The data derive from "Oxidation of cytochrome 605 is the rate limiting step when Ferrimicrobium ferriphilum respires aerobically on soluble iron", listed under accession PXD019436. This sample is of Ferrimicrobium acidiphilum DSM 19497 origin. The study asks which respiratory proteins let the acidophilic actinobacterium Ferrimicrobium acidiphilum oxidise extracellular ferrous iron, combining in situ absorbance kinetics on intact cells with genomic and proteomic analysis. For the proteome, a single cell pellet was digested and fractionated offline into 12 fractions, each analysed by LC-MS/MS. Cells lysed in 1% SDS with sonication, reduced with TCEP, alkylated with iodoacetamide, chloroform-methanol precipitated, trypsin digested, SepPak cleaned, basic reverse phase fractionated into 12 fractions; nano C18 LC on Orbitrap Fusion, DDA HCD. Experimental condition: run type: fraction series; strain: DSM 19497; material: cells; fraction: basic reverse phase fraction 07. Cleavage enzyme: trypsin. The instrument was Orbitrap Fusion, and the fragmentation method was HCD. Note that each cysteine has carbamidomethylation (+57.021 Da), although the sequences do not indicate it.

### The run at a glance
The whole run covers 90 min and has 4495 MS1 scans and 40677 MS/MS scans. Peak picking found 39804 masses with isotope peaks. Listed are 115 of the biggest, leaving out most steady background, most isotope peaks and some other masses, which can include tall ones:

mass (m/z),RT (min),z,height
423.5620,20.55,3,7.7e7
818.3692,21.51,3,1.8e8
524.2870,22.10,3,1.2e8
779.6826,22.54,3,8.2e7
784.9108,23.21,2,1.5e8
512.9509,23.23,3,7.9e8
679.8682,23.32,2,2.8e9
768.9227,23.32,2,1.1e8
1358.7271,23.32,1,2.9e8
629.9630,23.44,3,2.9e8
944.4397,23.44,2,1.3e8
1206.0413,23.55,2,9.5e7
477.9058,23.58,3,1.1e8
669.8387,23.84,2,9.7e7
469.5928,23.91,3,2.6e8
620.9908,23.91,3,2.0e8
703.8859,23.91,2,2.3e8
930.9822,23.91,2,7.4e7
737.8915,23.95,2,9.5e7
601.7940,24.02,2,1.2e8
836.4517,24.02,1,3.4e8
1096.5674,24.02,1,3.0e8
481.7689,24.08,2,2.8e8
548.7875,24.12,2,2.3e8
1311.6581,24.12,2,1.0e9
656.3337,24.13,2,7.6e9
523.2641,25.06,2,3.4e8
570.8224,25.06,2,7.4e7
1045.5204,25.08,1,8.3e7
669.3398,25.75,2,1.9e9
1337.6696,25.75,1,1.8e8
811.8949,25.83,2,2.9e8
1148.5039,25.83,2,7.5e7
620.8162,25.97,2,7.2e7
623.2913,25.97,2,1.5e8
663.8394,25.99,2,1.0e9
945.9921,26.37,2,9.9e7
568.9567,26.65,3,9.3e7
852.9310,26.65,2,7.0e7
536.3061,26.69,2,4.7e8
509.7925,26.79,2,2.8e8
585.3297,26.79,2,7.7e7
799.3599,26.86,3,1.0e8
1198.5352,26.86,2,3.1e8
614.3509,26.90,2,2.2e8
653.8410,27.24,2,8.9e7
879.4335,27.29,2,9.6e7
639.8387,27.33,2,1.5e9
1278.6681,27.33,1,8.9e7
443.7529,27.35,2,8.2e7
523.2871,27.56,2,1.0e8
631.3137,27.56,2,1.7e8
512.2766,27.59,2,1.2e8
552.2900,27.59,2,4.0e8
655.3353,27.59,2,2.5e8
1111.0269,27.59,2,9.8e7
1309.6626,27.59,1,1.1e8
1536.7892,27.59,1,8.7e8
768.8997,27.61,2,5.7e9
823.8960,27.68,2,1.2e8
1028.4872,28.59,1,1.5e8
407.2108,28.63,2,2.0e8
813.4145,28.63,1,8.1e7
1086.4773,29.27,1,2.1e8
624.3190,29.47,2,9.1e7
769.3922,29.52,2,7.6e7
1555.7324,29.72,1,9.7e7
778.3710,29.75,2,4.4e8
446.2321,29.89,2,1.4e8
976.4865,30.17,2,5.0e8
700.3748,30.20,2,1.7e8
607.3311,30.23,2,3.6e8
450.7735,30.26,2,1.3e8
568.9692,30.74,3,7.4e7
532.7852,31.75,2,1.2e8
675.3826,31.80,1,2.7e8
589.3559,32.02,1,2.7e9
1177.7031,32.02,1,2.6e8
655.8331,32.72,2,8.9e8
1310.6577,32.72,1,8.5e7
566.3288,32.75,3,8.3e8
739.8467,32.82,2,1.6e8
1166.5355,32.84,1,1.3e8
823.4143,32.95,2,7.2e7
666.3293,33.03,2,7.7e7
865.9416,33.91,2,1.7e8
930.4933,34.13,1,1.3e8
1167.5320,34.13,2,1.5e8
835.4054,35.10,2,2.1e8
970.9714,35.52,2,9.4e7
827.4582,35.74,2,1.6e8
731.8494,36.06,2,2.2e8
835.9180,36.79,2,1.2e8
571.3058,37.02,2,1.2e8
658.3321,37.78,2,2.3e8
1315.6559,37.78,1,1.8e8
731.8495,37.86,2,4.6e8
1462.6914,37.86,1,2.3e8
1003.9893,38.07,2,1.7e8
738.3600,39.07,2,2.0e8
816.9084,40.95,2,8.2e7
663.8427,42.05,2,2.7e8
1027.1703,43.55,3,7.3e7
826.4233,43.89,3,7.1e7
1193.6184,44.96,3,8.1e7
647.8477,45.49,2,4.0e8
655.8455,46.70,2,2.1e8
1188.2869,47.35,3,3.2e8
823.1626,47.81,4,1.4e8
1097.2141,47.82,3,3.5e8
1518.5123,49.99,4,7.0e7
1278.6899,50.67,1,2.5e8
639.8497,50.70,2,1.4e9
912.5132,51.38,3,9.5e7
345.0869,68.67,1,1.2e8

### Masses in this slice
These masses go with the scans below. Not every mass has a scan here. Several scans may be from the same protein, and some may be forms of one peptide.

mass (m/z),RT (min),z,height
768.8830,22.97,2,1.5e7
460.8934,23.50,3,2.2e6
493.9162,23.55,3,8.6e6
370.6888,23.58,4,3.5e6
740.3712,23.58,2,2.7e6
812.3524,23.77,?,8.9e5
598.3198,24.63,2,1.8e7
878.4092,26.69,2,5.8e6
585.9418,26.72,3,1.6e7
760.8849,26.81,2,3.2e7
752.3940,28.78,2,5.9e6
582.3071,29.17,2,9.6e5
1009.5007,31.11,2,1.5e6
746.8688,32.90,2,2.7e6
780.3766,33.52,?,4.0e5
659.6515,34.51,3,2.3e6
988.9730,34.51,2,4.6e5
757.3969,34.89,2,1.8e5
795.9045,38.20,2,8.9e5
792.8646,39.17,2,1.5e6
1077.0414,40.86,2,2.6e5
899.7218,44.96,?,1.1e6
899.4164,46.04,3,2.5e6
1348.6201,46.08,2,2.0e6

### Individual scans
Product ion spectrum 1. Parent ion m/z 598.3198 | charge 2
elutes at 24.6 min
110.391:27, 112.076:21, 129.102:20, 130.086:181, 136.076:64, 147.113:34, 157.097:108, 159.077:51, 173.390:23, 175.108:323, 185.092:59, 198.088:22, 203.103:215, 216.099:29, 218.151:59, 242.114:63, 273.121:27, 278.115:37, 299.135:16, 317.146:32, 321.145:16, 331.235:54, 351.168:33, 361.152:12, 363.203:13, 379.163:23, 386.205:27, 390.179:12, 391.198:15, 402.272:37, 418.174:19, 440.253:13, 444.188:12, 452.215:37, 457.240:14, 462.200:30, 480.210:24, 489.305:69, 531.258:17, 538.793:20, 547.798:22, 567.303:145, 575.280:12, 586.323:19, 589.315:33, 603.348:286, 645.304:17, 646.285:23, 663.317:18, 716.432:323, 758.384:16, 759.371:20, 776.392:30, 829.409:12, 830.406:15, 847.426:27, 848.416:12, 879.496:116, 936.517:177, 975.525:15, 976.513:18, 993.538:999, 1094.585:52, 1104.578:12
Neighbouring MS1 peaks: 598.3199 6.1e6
Assignment: TTGGYINSALAK
P(correct): 99%
Protein: Branched-chain-amino-acid aminotransferase (ilvE2, A0A0D8FYL4)
Identified fragments:
y1-H2O 129.102
y1-NH3 130.086
immonium Y 136.076
y1 147.113
int TG 159.077
a2 175.108
b2-H2O 185.092
int TGG-H2O 198.088
b2 203.103
int TGG 216.099
y2 218.151
b3-H2O 242.114
int NSA 273.121
int GGY 278.115
b4-H2O 299.135
b4 317.146
y3 331.235
int TGGY 379.163
int INSA 386.205
int YIN 391.198
y4 402.272
y8(2+) 440.253
a5 452.215
b5-H2O 462.200
b5 480.210
y5 489.305
y11-H2O(2+) 538.793
y11(2+) 547.798
b6-H2O 575.280
y6-NH3 586.323
parent-H2O(2+) 589.315
y6 603.348
y7 716.432
y8 879.496
y9 936.517
y10-H2O 975.525
y10-NH3 976.513
y10 993.538
y11 1094.585

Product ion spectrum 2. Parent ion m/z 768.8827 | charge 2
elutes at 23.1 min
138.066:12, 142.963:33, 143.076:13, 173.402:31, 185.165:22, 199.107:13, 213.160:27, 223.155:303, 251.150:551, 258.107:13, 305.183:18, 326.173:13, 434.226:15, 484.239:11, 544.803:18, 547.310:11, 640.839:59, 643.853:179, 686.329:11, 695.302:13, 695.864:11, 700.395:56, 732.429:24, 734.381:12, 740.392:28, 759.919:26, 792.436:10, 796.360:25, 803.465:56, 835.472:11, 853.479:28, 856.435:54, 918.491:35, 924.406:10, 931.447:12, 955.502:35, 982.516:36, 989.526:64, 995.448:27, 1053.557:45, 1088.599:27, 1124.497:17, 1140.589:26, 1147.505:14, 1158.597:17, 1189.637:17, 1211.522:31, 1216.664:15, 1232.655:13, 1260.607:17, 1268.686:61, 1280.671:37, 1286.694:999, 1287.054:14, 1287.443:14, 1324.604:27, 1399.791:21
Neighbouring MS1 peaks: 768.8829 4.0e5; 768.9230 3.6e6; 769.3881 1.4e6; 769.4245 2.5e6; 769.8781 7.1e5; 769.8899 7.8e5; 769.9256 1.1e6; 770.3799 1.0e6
Assignment: LVLSEAQTSM[Oxidation]NEAK
P(correct): 90%
Protein: DUF2017 domain-containing protein (FEAC_26390, A0A0D8FR40)
Identified fragments:
a2 185.165
b2 213.160
y6 695.302
y8 924.406
y9-CH4SO 931.447
y9 995.448
y10 1124.497
y11 1211.522
y12-CH4SO 1260.607
y12 1324.604

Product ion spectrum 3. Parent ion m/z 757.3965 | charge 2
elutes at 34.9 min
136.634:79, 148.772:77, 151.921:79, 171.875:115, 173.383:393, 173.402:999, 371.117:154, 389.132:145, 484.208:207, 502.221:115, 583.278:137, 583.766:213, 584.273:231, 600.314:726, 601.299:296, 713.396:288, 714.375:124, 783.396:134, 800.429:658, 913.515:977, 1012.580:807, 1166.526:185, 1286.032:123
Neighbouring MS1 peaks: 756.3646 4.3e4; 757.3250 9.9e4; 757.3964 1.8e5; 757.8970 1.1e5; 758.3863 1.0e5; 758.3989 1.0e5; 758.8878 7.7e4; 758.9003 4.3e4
Assignment: DGESIVLSLPAQ[Deamidated]QR
P(correct): 45%
Lower-ranked matches: DGESIVLSLPAQQ[Deamidated]R - 40%
The site of the modification is ambiguous.
Protein: DUF2017 domain-containing protein (FEAC_26390, A0A0D8FR40)
Identified fragments for the first candidate:
b4-H2O 371.117
b4 389.132
b5-H2O 484.208
b5 502.221
b6-H2O 583.278
y5 600.314
y6 713.396
b7 714.375
b8-H2O 783.396
y7 800.429
y8 913.515
y9 1012.580

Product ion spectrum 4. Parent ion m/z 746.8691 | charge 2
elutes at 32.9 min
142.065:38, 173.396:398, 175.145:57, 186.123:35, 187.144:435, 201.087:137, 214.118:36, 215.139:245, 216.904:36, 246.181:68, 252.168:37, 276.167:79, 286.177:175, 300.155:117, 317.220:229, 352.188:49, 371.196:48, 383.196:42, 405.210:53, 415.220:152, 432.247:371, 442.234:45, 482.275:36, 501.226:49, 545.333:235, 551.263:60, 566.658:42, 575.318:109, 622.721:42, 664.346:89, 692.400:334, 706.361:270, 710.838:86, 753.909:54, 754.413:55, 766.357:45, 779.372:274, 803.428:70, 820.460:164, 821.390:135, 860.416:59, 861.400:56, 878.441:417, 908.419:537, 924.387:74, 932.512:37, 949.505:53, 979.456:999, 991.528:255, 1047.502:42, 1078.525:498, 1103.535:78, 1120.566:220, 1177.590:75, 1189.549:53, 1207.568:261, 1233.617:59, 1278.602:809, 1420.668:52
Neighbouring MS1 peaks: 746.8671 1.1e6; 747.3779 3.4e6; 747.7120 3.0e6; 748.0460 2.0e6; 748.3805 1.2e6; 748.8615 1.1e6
Assignment: TIAQ[Deamidated]VASDMGIETR
P(correct): 99%
Protein: Branched-chain-amino-acid aminotransferase (ilvE2, A0A0D8FYL4)
Identified fragments:
a2 187.144
int AQ[Deamidated] 201.087
b2 215.139
y2 276.167
b3 286.177
int AQ[Deamidated]V 300.155
int AQ[Deamidated]VA 371.196
y3 405.210
b4 415.220
y5 575.318
y6 706.361
y7 821.390
y8 908.419
y9 979.456
y10 1078.525
y11-H2O 1189.549
y11 1207.568
y12 1278.602

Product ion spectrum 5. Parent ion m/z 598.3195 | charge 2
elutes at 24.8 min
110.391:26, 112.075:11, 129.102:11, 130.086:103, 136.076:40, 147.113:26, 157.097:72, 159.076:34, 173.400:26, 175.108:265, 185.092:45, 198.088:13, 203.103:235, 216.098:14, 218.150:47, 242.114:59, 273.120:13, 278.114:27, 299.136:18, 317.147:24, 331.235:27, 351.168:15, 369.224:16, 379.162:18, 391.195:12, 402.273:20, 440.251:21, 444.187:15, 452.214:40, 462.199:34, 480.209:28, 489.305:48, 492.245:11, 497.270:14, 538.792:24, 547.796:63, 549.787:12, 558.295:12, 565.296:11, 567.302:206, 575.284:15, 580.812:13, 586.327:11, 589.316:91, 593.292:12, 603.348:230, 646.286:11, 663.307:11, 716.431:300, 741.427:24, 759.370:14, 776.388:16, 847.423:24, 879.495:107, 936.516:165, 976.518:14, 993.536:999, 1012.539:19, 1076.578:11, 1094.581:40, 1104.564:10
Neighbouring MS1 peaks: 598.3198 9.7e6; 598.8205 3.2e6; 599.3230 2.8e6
The same precursor as scan 1 and at about the same time. Recurring here: scan 1's y6, y7, y8, y8(2+), y9, y10, y11 and y11(2+).
Assignment: TTGGYINSALAK
P(correct): 99%
Protein: Branched-chain-amino-acid aminotransferase (ilvE2, A0A0D8FYL4)
Identified fragments:
y1-H2O 129.102
y1-NH3 130.086
immonium Y 136.076
y1 147.113
int TG 159.076
a2 175.108
b2-H2O 185.092
int TGG-H2O 198.088
b2 203.103
int TGG 216.098
y2 218.150
b3-H2O 242.114
int NSA 273.120
int GGY 278.114
b4-H2O 299.136
b4 317.147
y3 331.235
int TGGY 379.162
int YIN 391.195
y4 402.273
y8(2+) 440.251
a5 452.214
b5-H2O 462.199
b5 480.209
y5 489.305
y10(2+) 497.270
y11-H2O(2+) 538.792
y11(2+) 547.796
a6 565.296
b6-H2O 575.284
parent-H2O(2+) 589.316
b6 593.292
y6 603.348
y7 716.431
y8 879.495
y9 936.516
y10-NH3 976.518
y10 993.536
y11-H2O 1076.578
y11 1094.581

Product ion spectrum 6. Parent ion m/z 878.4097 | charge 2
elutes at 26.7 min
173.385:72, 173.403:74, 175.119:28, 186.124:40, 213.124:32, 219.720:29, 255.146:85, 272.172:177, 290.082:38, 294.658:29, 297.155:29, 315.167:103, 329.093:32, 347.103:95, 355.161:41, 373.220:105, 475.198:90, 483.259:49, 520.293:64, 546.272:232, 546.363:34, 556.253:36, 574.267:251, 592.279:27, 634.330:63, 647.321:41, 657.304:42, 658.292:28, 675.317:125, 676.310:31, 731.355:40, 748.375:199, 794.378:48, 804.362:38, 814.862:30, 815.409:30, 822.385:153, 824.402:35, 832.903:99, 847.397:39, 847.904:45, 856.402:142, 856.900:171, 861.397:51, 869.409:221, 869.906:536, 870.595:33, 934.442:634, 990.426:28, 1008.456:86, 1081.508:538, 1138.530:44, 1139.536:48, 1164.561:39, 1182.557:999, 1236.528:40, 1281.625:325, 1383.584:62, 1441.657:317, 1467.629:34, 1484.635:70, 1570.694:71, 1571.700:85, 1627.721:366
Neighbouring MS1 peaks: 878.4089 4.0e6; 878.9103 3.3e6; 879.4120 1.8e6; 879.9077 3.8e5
Assignment: KGECVTFGENNFTPR
P(correct): 99%
Protein: Uncharacterized protein (FEAC_03980, A0A0D8FWI7)
Identified fragments:
y1 175.119
b2 186.124
y2-NH3 255.146
y2 272.172
int EC 290.082
b3-H2O 297.155
b3 315.167
int GEC-H2O 329.093
int GEC 347.103
y3 373.220
b4 475.198
y4 520.293
a5 546.272
b5-H2O 556.253
b5 574.267
y5 634.330
a6 647.321
b6-H2O 657.304
b6-NH3 658.292
b6 675.317
y6-NH3 731.355
y6 748.375
b7 822.385
b8-H2O 861.397
parent-H2O(2+) 869.409
parent-NH3(2+) 869.906
y8 934.442
b9 1008.456
y9 1081.508
y10 1182.557
b11 1236.528
y11 1281.625
y12 1441.657
b13-NH3 1467.629
y13 1570.694
y13 iso1 1571.700
y14 1627.721

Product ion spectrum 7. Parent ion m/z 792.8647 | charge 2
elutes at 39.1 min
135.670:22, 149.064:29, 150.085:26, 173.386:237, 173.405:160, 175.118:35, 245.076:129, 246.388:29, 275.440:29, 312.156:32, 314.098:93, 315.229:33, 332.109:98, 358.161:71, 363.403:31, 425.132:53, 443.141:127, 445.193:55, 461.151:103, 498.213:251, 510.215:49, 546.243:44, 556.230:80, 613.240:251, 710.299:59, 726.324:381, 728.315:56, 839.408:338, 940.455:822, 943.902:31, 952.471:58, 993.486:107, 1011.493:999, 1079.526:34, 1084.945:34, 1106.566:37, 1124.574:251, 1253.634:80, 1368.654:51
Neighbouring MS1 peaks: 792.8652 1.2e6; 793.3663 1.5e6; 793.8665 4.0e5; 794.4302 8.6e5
Assignment: ESDELATLLN[Deamidated]YCR
P(correct): 99%
Protein: DUF2017 domain-containing protein (FEAC_26390, A0A0D8FR40)
Identified fragments:
y1 175.118
int DE 245.076
b3-H2O 314.098
b3 332.109
int DEL 358.161
b4-H2O 443.141
int SDEL 445.193
b4 461.151
y3 498.213
b5-H2O 556.230
y4 613.240
y5 726.324
b7-H2O 728.315
y6 839.408
y7 940.455
y8-H2O 993.486
y8 1011.493
y9-H2O 1106.566
y9 1124.574
y11 1368.654

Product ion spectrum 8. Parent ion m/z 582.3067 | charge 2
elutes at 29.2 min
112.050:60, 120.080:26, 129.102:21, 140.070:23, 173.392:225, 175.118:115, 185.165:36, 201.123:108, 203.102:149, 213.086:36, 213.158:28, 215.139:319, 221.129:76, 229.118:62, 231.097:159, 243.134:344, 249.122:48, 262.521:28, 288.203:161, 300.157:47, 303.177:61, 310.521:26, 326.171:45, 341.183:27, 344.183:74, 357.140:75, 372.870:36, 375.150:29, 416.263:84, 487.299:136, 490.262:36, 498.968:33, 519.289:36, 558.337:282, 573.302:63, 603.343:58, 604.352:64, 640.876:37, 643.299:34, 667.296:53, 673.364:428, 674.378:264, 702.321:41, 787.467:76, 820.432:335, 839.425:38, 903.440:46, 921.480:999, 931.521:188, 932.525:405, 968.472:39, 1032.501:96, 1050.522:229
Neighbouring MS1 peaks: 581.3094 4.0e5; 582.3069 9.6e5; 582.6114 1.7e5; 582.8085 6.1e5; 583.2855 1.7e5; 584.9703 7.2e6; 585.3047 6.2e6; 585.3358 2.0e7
Assignment: IETFDAALQR
P(correct): 99%
Protein: Peptide deformylase (def, A0A0D8FST1)
Identified fragments:
immonium F 120.080
y1 175.118
int ET-CO 203.102
int ET-H2O 213.086
a2 215.139
int TF-CO 221.129
int ET 231.097
b2 243.134
int TF 249.122
y2 303.177
b3-H2O 326.171
b3 344.183
y3 416.263
y4 487.299
y5 558.337
parent-H2O(2+) 573.302
y6 673.364
y7 820.432
y8 921.480
y9 1050.522

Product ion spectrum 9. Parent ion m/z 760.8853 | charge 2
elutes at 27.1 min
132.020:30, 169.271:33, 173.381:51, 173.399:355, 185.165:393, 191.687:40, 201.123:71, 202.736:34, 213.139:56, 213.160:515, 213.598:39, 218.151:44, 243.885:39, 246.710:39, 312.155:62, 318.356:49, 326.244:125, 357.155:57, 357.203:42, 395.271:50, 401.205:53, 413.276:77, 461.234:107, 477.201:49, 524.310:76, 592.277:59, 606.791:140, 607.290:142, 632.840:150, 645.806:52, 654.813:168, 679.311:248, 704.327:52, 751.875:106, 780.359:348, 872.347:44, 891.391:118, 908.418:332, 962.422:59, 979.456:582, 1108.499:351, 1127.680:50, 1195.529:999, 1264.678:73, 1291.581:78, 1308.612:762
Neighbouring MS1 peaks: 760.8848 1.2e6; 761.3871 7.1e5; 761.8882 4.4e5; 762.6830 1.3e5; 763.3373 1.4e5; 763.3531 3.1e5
Compared with scan 2, the neutral mass is about 15.99 Da lighter. Shared peaks include that scan's b2. Moved by the same mass: that scan's y6 to 679.311, y8 to 908.418, y9 to 979.456, y10 to 1108.499, y11 to 1195.529.
Assignment: LVLSEAQTSMNEAK
P(correct): 99%
Protein: DUF2017 domain-containing protein (FEAC_26390, A0A0D8FR40)
Identified fragments:
a2 185.165
y2-NH3 201.123
b2 213.160
y2 218.151
b3 326.244
b4-H2O 395.271
int LSEA 401.205
b4 413.276
y4 461.234
b5-H2O 524.310
y5 592.277
y12-H2O(2+) 645.806
y12(2+) 654.813
y6 679.311
parent-H2O(2+) 751.875
y7 780.359
y8-NH3 891.391
y8 908.418
y9-NH3 962.422
y9 979.456
y10 1108.499
y11 1195.529
y12-NH3 1291.581
y12 1308.612

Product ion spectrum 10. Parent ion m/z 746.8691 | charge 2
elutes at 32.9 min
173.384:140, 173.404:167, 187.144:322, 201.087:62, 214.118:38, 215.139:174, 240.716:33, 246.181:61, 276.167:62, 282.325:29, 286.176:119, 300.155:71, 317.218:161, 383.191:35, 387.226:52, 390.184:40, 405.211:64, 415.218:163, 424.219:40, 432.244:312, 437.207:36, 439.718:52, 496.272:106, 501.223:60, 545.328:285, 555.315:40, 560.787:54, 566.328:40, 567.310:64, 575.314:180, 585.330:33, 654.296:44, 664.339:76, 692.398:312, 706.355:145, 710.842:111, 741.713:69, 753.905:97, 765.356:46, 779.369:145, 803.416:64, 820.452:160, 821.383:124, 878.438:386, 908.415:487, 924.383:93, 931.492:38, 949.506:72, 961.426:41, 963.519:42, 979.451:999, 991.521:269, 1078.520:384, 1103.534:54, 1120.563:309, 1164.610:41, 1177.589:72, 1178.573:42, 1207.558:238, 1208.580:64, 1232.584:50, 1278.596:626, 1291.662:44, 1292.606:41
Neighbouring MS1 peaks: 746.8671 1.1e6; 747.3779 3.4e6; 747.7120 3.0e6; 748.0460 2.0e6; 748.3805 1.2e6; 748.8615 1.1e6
Same precursor as scan 4 and at about the same time. The peaks in common include scan 4's y5, y6, y7, y8, y9, y10, y11 and y12.
Assignment: TIAQ[Deamidated]VASDMGIETR
P(correct): 99%
Protein: Branched-chain-amino-acid aminotransferase (ilvE2, A0A0D8FYL4)
Identified fragments:
a2 187.144
int AQ[Deamidated] 201.087
b2 215.139
y2 276.167
b3 286.176
int AQ[Deamidated]V 300.155
a4 387.226
y3 405.211
b4 415.218
b5-H2O 496.272
b6-H2O 567.310
y5 575.314
b6 585.330
y6 706.355
y7 821.383
y8 908.415
y9 979.451
y10 1078.520
y11 1207.558
y12 1278.596

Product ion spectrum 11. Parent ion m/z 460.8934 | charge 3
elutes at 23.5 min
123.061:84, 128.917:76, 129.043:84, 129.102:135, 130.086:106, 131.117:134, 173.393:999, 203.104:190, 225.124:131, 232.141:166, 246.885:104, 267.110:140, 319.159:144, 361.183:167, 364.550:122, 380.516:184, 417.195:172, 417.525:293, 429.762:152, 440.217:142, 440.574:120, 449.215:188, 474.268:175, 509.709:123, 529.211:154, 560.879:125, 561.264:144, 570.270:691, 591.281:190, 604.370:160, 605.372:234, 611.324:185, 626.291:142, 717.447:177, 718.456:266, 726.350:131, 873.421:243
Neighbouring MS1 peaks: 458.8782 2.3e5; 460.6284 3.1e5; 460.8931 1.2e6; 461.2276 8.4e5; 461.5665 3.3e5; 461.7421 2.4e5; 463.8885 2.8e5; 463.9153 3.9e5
Assignment: LQHEFDHLEGR
P(correct): 99%
Protein: Peptide deformylase (def, A0A0D8FST1)
Identified fragments:
b2-NH3 225.124
y2 232.141
b5-H2O(2+) 319.159
y3 361.183
y4 474.268
y9-H2O(2+) 561.264
y9(2+) 570.270
y5 611.324
y6 726.350
y7 873.421

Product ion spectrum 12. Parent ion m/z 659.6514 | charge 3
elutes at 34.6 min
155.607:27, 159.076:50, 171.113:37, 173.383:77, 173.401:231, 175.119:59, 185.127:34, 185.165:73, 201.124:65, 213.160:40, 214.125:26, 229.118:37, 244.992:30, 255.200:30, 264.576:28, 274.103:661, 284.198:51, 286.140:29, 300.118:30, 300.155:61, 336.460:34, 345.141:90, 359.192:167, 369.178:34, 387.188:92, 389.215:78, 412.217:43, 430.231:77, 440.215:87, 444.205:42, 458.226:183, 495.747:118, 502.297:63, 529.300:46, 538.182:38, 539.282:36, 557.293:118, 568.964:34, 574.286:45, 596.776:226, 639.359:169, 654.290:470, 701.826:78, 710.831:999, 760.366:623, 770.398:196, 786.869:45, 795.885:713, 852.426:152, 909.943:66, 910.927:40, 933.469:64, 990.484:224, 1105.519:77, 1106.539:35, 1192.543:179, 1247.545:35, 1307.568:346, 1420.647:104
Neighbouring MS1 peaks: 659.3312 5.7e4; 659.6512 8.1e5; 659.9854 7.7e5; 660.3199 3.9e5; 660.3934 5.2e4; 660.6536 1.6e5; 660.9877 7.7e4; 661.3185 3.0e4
Assignment: TGDIAVIDSDGYMHIVDR
P(correct): 99%
Protein: Long-chain-fatty-acid--CoA ligase (lcfB1, A0A0D8FUR8)
Identified fragments:
b2 159.076
int AV 171.113
y1 175.119
int IA 185.127
int VI-CO 185.165
int DI-CO 201.124
int VI 213.160
int DI 229.118
b3 274.103
int IAV 284.198
int GDI 286.140
int DIA 300.155
a4 359.192
b4-H2O 369.178
b4 387.188
y3 389.215
a5 430.231
b5-H2O 440.215
b5 458.226
y8(2+) 495.747
y4 502.297
a6 529.300
b6-H2O 539.282
b6 557.293
y10(2+) 596.776
y5 639.359
y11(2+) 654.290
y12-H2O(2+) 701.826
y12(2+) 710.831
y13(2+) 760.366
y6 770.398
y14(2+) 795.885
y15(2+) 852.426
y16(2+) 909.943
y7 933.469
y8 990.484
y9 1105.519
y10 1192.543
y11 1307.568
y12 1420.647

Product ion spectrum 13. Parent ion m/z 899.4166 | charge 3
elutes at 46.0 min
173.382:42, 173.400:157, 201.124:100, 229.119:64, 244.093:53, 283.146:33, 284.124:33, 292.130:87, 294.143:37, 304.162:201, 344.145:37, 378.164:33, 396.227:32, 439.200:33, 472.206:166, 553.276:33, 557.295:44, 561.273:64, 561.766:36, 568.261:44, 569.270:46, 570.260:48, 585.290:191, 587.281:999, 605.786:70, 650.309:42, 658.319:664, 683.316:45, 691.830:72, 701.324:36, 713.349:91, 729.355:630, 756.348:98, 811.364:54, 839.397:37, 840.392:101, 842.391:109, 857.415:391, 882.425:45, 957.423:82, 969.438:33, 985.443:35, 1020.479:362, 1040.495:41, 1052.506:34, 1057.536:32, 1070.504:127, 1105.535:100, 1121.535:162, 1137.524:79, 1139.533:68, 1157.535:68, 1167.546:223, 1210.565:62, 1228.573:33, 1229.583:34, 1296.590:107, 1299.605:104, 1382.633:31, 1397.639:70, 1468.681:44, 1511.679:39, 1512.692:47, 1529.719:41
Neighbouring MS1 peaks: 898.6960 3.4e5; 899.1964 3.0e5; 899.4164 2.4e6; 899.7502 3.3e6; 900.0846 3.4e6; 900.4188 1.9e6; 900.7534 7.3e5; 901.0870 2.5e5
Assignment: DIDQLQEDLSAATEFYQAAPADER
P(correct): 99%
Protein: Peptide chain release factor 1 (prfA, A0A0D8FWB2)
Identified fragments:
a2 201.124
b2 229.119
int DQ 244.093
int PAD 284.124
int YQ 292.130
y5(2+) 294.143
y2 304.162
b3 344.145
int FYQ 439.200
b4 472.206
a5 557.295
b5-NH3 568.261
y5-H2O 569.270
y5-NH3 570.260
b5 585.290
y5 587.281
y6 658.319
b6 713.349
y7 729.355
y8-H2O 839.397
y8-NH3 840.392
b7 842.391
y8 857.415
b8 957.423
y9 1020.479
b9 1070.504
b10-H2O 1139.533
b10 1157.535
y10 1167.546
b11-H2O 1210.565
b11 1228.573
b11 iso1 1229.583
y11 1296.590
b12 1299.605
y12 1397.639
y13 1468.681
b14-H2O 1511.679
b14-H2O iso1 1512.692

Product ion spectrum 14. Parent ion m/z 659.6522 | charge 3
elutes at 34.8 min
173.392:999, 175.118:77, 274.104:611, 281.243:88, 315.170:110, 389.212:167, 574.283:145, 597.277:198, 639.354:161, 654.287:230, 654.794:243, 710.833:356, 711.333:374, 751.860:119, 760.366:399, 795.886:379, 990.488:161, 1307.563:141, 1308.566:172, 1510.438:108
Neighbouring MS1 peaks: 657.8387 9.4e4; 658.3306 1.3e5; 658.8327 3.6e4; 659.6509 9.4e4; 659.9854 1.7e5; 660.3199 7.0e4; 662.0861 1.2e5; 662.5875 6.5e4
Same precursor as scan 12 and at about the same time. Shared peaks include scan 12's y3, y5, y8, y11, y11(2+), y12(2+), y13(2+) and y14(2+).
Assignment: TGDIAVIDSDGYMHIVDR
P(correct): 99%
Protein: Long-chain-fatty-acid--CoA ligase (lcfB1, A0A0D8FUR8)
Identified fragments:
y1 175.118
b3 274.104
y3 389.212
y5 639.354
y11(2+) 654.287
y11(2+) iso1 654.794
y12(2+) 710.833
y12(2+) iso1 711.333
y13-NH3(2+) 751.860
y13(2+) 760.366
y14(2+) 795.886
y8 990.488
y11 1307.563
y11 iso1 1308.566

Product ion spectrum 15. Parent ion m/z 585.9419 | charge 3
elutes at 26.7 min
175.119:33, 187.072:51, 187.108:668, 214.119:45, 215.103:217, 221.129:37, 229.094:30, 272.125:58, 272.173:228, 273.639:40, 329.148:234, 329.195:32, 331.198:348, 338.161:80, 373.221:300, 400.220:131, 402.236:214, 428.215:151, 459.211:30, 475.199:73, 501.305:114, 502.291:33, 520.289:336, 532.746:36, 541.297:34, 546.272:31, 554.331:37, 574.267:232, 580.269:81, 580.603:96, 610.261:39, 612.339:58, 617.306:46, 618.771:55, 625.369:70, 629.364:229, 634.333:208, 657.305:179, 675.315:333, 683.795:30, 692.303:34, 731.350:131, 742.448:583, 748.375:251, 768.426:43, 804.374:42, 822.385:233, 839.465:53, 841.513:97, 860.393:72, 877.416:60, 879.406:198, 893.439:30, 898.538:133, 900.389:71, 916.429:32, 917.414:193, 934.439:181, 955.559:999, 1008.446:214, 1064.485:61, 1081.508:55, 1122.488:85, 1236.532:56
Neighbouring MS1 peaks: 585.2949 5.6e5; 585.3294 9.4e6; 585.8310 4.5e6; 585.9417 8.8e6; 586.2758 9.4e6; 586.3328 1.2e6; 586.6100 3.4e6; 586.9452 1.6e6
The same neutral mass as scan 6, at another charge and at about the same time. The peaks in common include scan 6's y1, y2, y3, y4, y5, y6, y8 and y9.
Assignment: KGECVTFGENNFTPR
P(correct): 99%
Protein: Uncharacterized protein (FEAC_03980, A0A0D8FWI7)
Identified fragments:
y1 175.119
int GE 187.072
int NN 229.094
y2 272.173
b6(2+) 338.161
y3 373.221
y8-NH3(2+) 459.211
b4 475.199
y4 520.289
y9-NH3(2+) 532.746
a5 546.272
b5 574.267
parent-NH3(3+) 580.269
parent-NH3(3+) iso1 580.603
b11-NH3(2+) 610.261
y5-NH3 617.306
b11(2+) 618.771
y5 634.333
b6-H2O 657.305
b6 675.315
b12-NH3(2+) 683.795
b12(2+) 692.303
y6-NH3 731.350
y6 748.375
b7-H2O 804.374
b7 822.385
y7-NH3 860.393
y7 877.416
b8 879.406
y8-H2O 916.429
y8-NH3 917.414
y8 934.439
b9 1008.446
y9-NH3 1064.485
y9 1081.508
b10 1122.488
b11 1236.532
Another precursor seems to contribute: DVGGVIQVAPSK, charge 2, m/z 585.33; its peaks: b2 215.103, b3 272.125, b4 329.148, y3 331.198, y4 402.236, b5 428.215, y5 501.305, b6 541.297, y6 629.364, y7 742.448, b8 768.426, b9 839.465, y8 841.513, y9 898.538, y10 955.559

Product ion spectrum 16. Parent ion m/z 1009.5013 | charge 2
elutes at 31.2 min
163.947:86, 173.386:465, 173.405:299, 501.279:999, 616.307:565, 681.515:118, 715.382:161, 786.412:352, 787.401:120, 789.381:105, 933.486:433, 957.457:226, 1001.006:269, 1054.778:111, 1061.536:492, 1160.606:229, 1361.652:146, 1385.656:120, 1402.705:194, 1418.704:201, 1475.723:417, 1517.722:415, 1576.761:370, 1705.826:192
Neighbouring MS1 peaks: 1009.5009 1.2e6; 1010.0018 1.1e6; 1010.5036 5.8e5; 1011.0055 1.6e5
Assignment: GVGVETGGSNVQFAVDPATGR
P(correct): 99%
Protein: Carbamoyl phosphate synthase large chain (carB, A0A0D8FSU5)
Identified fragments:
y5 501.279
y6 616.307
y7 715.382
y8 786.412
y9 933.486
b11 957.457
parent-NH3(2+) 1001.006
y10 1061.536
y11 1160.606
b15-NH3 1385.656
b15 1402.705
y14 1418.704
y15 1475.723
b16 1517.722
y16 1576.761
y17 1705.826

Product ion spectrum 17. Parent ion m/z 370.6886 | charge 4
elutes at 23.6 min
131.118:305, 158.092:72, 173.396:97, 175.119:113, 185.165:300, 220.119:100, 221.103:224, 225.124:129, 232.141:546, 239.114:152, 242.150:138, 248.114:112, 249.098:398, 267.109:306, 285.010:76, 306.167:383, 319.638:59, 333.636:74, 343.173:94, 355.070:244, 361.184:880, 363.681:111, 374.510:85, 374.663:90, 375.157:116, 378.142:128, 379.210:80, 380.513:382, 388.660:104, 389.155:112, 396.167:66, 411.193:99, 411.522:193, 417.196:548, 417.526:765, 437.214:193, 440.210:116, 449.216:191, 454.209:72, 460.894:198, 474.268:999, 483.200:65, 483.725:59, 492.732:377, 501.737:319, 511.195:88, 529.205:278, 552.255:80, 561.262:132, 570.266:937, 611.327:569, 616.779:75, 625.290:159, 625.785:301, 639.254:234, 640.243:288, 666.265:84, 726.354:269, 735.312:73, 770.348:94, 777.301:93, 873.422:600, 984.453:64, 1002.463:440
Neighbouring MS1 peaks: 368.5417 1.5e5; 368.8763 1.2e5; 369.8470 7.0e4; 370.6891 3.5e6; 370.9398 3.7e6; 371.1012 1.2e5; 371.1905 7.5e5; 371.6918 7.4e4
Relative to scan 11, the neutral mass is about 99.07 Da heavier. Recurring here: scan 11's y2, y3, y4, y5, y6, y7 and y9(2+).
Assignment: VLQHEFDHLEGR
P(correct): 99%
Protein: Peptide deformylase (def, A0A0D8FST1)
Identified fragments:
y1-NH3 158.092
y1 175.119
a2 185.165
y2 232.141
int HE-CO 239.114
int LQ 242.150
int HE-H2O 249.098
int HE 267.109
y5(2+) 306.167
y3-H2O 343.173
y3 361.184
y6(2+) 363.681
int LQH 379.210
y9(3+) 380.513
y7(2+) 437.214
y11(3+) 460.894
y4 474.268
y8-H2O(2+) 492.732
y8(2+) 501.737
int HEFD 529.205
y9-H2O(2+) 561.262
y9(2+) 570.266
y5 611.327
y10-H2O(2+) 625.290
y10-NH3(2+) 625.785
y6 726.354
y7 873.422
y8-H2O 984.453
y8 1002.463

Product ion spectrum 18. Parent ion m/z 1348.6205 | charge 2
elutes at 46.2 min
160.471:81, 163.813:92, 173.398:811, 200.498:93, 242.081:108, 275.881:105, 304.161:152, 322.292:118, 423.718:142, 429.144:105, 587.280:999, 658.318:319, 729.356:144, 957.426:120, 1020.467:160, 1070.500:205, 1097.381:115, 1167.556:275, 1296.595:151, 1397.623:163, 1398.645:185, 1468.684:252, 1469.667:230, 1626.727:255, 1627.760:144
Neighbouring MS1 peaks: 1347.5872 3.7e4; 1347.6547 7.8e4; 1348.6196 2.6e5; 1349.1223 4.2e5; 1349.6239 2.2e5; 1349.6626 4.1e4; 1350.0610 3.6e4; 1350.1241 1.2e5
The same neutral mass as scan 13, at another charge and at about the same time. The peaks in common include that scan's y5, y6, y7, y9, y10, y11, y12 and y13.
Assignment: DIDQLQEDLSAATEFYQAAPADER
P(correct): 90%
Protein: Peptide chain release factor 1 (prfA, A0A0D8FWB2)
Identified fragments:
y2 304.161
y5 587.280
y6 658.318
y7 729.356
b8 957.426
y9 1020.467
b9 1070.500
y10 1167.556
y11 1296.595
y12 1397.623
y13 1468.684
y15 1626.727

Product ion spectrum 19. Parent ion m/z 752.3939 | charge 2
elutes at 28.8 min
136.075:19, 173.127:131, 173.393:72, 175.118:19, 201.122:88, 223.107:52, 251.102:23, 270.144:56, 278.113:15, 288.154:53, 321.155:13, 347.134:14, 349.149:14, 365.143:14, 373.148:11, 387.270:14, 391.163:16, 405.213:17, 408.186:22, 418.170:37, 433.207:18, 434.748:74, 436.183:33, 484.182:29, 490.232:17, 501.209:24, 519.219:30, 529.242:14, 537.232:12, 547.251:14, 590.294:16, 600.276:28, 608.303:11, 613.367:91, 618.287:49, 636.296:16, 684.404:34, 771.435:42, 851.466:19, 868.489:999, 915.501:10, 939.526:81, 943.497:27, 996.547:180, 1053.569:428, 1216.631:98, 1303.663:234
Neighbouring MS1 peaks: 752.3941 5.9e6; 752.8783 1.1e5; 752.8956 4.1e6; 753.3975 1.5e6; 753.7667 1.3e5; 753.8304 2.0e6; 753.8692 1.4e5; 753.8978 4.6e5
Assignment: TVSYGGAPSAPELVR
P(correct): 99%
Protein: Long-chain-fatty-acid--CoA ligase (lcfB1, A0A0D8FUR8)
Identified fragments:
immonium Y 136.075
a2 173.127
y1 175.118
b2 201.122
int SY-CO 223.107
int SY 251.102
b3-H2O 270.144
int YGG 278.113
b3 288.154
int YGGA 349.149
int SYGG 365.143
y3 387.270
b4-H2O 433.207
y8(2+) 434.748
b5-H2O 490.232
b6-H2O 547.251
a7 608.303
y5 613.367
b7-H2O 618.287
b7 636.296
y6 684.404
y7 771.435
y8-NH3 851.466
y8 868.489
y9 939.526
y10 996.547
y11 1053.569
y12 1216.631
y13 1303.663

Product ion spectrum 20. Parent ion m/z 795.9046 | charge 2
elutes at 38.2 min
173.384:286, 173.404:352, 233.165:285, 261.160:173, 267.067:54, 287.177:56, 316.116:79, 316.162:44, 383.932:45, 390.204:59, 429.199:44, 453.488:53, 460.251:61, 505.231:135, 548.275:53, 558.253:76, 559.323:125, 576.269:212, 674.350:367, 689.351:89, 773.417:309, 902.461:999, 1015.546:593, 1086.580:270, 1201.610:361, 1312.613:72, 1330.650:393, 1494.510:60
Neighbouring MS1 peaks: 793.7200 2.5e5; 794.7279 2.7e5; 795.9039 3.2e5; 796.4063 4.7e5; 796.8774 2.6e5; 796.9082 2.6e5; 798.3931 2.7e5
Assignment: FLEDAIEVDVDAVR
P(correct): 99%
Protein: Carbamoyl phosphate synthase large chain (carB, A0A0D8FSU5)
Identified fragments:
a2 233.165
b2 261.160
int EDA 316.116
b3 390.204
int LEDA 429.199
y4 460.251
b4 505.231
a5 548.275
b5-H2O 558.253
y5 559.323
b5 576.269
y6 674.350
b6 689.351
y7 773.417
y8 902.461
y9 1015.546
y10 1086.580
y11 1201.610
y12 1330.650

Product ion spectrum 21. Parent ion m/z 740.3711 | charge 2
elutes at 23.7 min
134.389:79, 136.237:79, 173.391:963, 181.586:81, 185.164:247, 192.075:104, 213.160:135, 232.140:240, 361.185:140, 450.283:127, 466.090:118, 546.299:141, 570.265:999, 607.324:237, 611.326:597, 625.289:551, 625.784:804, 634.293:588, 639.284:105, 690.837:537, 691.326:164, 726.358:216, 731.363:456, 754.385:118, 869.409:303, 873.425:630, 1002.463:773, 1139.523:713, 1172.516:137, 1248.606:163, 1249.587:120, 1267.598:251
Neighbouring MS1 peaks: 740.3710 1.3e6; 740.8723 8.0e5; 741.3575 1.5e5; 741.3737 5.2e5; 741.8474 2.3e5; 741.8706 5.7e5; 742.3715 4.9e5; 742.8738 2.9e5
Same neutral mass as scan 17, in a different charge state and at about the same time. Shared peaks include that scan's y2, y3, y5, y6, y7, y8 and y9(2+).
Assignment: VLQHEFDHLEGR
P(correct): 99%
Protein: Peptide deformylase (def, A0A0D8FST1)
Identified fragments:
a2 185.164
b2 213.160
y2 232.140
y3 361.185
y9(2+) 570.265
b5 607.324
y5 611.326
y10-H2O(2+) 625.289
y10-NH3(2+) 625.784
y10(2+) 634.293
y11(2+) 690.837
y6 726.358
parent-H2O(2+) 731.363
b6 754.385
b7 869.409
y7 873.425
y8 1002.463
y9 1139.523
b10 1248.606
y10-H2O 1249.587
y10 1267.598

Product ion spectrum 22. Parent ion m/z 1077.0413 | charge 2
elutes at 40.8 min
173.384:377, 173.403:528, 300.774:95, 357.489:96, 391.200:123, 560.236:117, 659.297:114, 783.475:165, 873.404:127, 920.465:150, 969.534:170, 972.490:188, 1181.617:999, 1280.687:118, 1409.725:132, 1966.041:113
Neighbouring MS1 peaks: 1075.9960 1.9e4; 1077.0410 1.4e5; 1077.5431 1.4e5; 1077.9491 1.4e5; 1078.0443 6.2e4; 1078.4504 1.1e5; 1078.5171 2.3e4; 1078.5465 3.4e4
Assignment: VVDPFGEEVPDGQ[Deamidated]PGELLVR
P(correct): 85%
Protein: Long-chain-fatty-acid--CoA ligase (lcfB1, A0A0D8FUR8)
Identified fragments:
int PFGEE 560.236
y7 783.475
b8 873.404
y17(2+) 920.465
y9 969.534
y11 1181.617
y12 1280.687
y13 1409.725

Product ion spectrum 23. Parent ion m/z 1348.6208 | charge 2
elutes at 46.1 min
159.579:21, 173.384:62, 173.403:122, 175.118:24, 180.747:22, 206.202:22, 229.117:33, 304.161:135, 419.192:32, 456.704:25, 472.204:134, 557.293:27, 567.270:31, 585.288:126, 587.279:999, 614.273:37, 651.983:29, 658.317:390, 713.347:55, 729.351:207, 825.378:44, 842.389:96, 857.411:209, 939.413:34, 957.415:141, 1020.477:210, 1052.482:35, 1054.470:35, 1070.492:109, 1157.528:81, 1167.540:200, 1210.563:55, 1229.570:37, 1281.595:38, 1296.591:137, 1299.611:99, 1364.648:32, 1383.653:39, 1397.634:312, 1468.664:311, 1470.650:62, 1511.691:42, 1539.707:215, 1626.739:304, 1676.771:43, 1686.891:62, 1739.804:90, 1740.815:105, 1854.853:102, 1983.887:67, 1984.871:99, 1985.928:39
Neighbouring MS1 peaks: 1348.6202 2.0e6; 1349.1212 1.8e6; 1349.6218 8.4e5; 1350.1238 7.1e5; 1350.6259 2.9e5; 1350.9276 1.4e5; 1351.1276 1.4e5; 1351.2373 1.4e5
Same precursor as scan 18 and at about the same time. Shared peaks include scan 18's y6, y7, y9, y10, y11, y12, y13 and y15.
Assignment: DIDQLQEDLSAATEFYQAAPADER
P(correct): 99%
Protein: Peptide chain release factor 1 (prfA, A0A0D8FWB2)
Identified fragments:
y1 175.118
b2 229.117
y2 304.161
y3 419.192
b4 472.204
a5 557.293
b5-H2O 567.270
b5 585.288
y5 587.279
y6 658.317
b6 713.347
y7 729.351
b7 842.389
y8 857.411
b8-H2O 939.413
b8 957.415
y9 1020.477
b9-H2O 1052.482
b9 1070.492
b10 1157.528
y10 1167.540
b11-H2O 1210.563
b12-H2O 1281.595
y11 1296.591
b12 1299.611
y12 1397.634
y13 1468.664
b14-H2O 1511.691
y14 1539.707
y15 1626.739
b15 1676.771
y16 1739.804
y16 iso1 1740.815
y17 1854.853
y18 1983.887

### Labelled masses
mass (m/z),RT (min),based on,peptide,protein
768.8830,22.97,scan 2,LVLSEAQTSM[Oxidation]NEAK,DUF2017 domain-containing protein (A0A0D8FR40)
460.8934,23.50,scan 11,LQHEFDHLEGR,def
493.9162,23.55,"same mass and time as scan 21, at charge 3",VLQHEFDHLEGR,def
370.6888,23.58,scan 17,VLQHEFDHLEGR,def
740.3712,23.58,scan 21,VLQHEFDHLEGR,def
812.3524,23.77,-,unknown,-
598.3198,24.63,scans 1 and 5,TTGGYINSALAK,ilvE2
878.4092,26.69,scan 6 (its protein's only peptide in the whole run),KGECVTFGENNFTPR,Uncharacterized protein (A0A0D8FWI7) (rests on one peptide)
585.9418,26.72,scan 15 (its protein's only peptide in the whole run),KGECVTFGENNFTPR,Uncharacterized protein (A0A0D8FWI7) (rests on one peptide)
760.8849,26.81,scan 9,LVLSEAQTSMNEAK,DUF2017 domain-containing protein (A0A0D8FR40)
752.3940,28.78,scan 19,TVSYGGAPSAPELVR,lcfB1
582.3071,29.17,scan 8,IETFDAALQR,def
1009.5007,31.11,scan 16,GVGVETGGSNVQFAVDPATGR,carB
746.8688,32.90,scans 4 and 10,TIAQ[Deamidated]VASDMGIETR,ilvE2
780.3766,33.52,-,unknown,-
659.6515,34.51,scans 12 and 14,TGDIAVIDSDGYMHIVDR,lcfB1
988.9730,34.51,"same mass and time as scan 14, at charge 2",TGDIAVIDSDGYMHIVDR,lcfB1
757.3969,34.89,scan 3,DGESIVLSLPAQ[Deamidated]QR (site uncertain),DUF2017 domain-containing protein (A0A0D8FR40)
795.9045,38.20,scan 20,FLEDAIEVDVDAVR,carB
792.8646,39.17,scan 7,ESDELATLLN[Deamidated]YCR,DUF2017 domain-containing protein (A0A0D8FR40)
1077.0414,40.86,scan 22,VVDPFGEEVPDGQ[Deamidated]PGELLVR,lcfB1
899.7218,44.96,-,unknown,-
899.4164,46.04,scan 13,DIDQLQEDLSAATEFYQAAPADER,prfA
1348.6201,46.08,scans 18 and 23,DIDQLQEDLSAATEFYQAAPADER,prfA

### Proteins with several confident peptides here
- Scans 1, 4, 5 and 10: 2 peptides of Branched-chain-amino-acid aminotransferase (ilvE2, A0A0D8FYL4). These scans cover residues 160-171 and 224-237 of its 308 residues.
- Scans 2, 3, 7 and 9: 3 peptides of DUF2017 domain-containing protein (FEAC_26390, A0A0D8FR40). These scans cover residues 8-21 and 91-117 of its 146 residues.
- Scans 8, 11, 17 and 21: 3 peptides of Peptide deformylase (def, A0A0D8FST1). These scans cover residues 21-30 and 127-138 of its 163 residues.
- Scans 12, 14, 19 and 22: 3 peptides of Long-chain-fatty-acid--CoA ligase (lcfB1, A0A0D8FUR8). These scans cover residues 322-336, 386-405 and 431-448 of its 552 residues.
- Scans 16 and 20: 2 peptides of Carbamoyl phosphate synthase large chain (carB, A0A0D8FSU5). These scans cover residues 276-296 and 767-780 of its 1100 residues.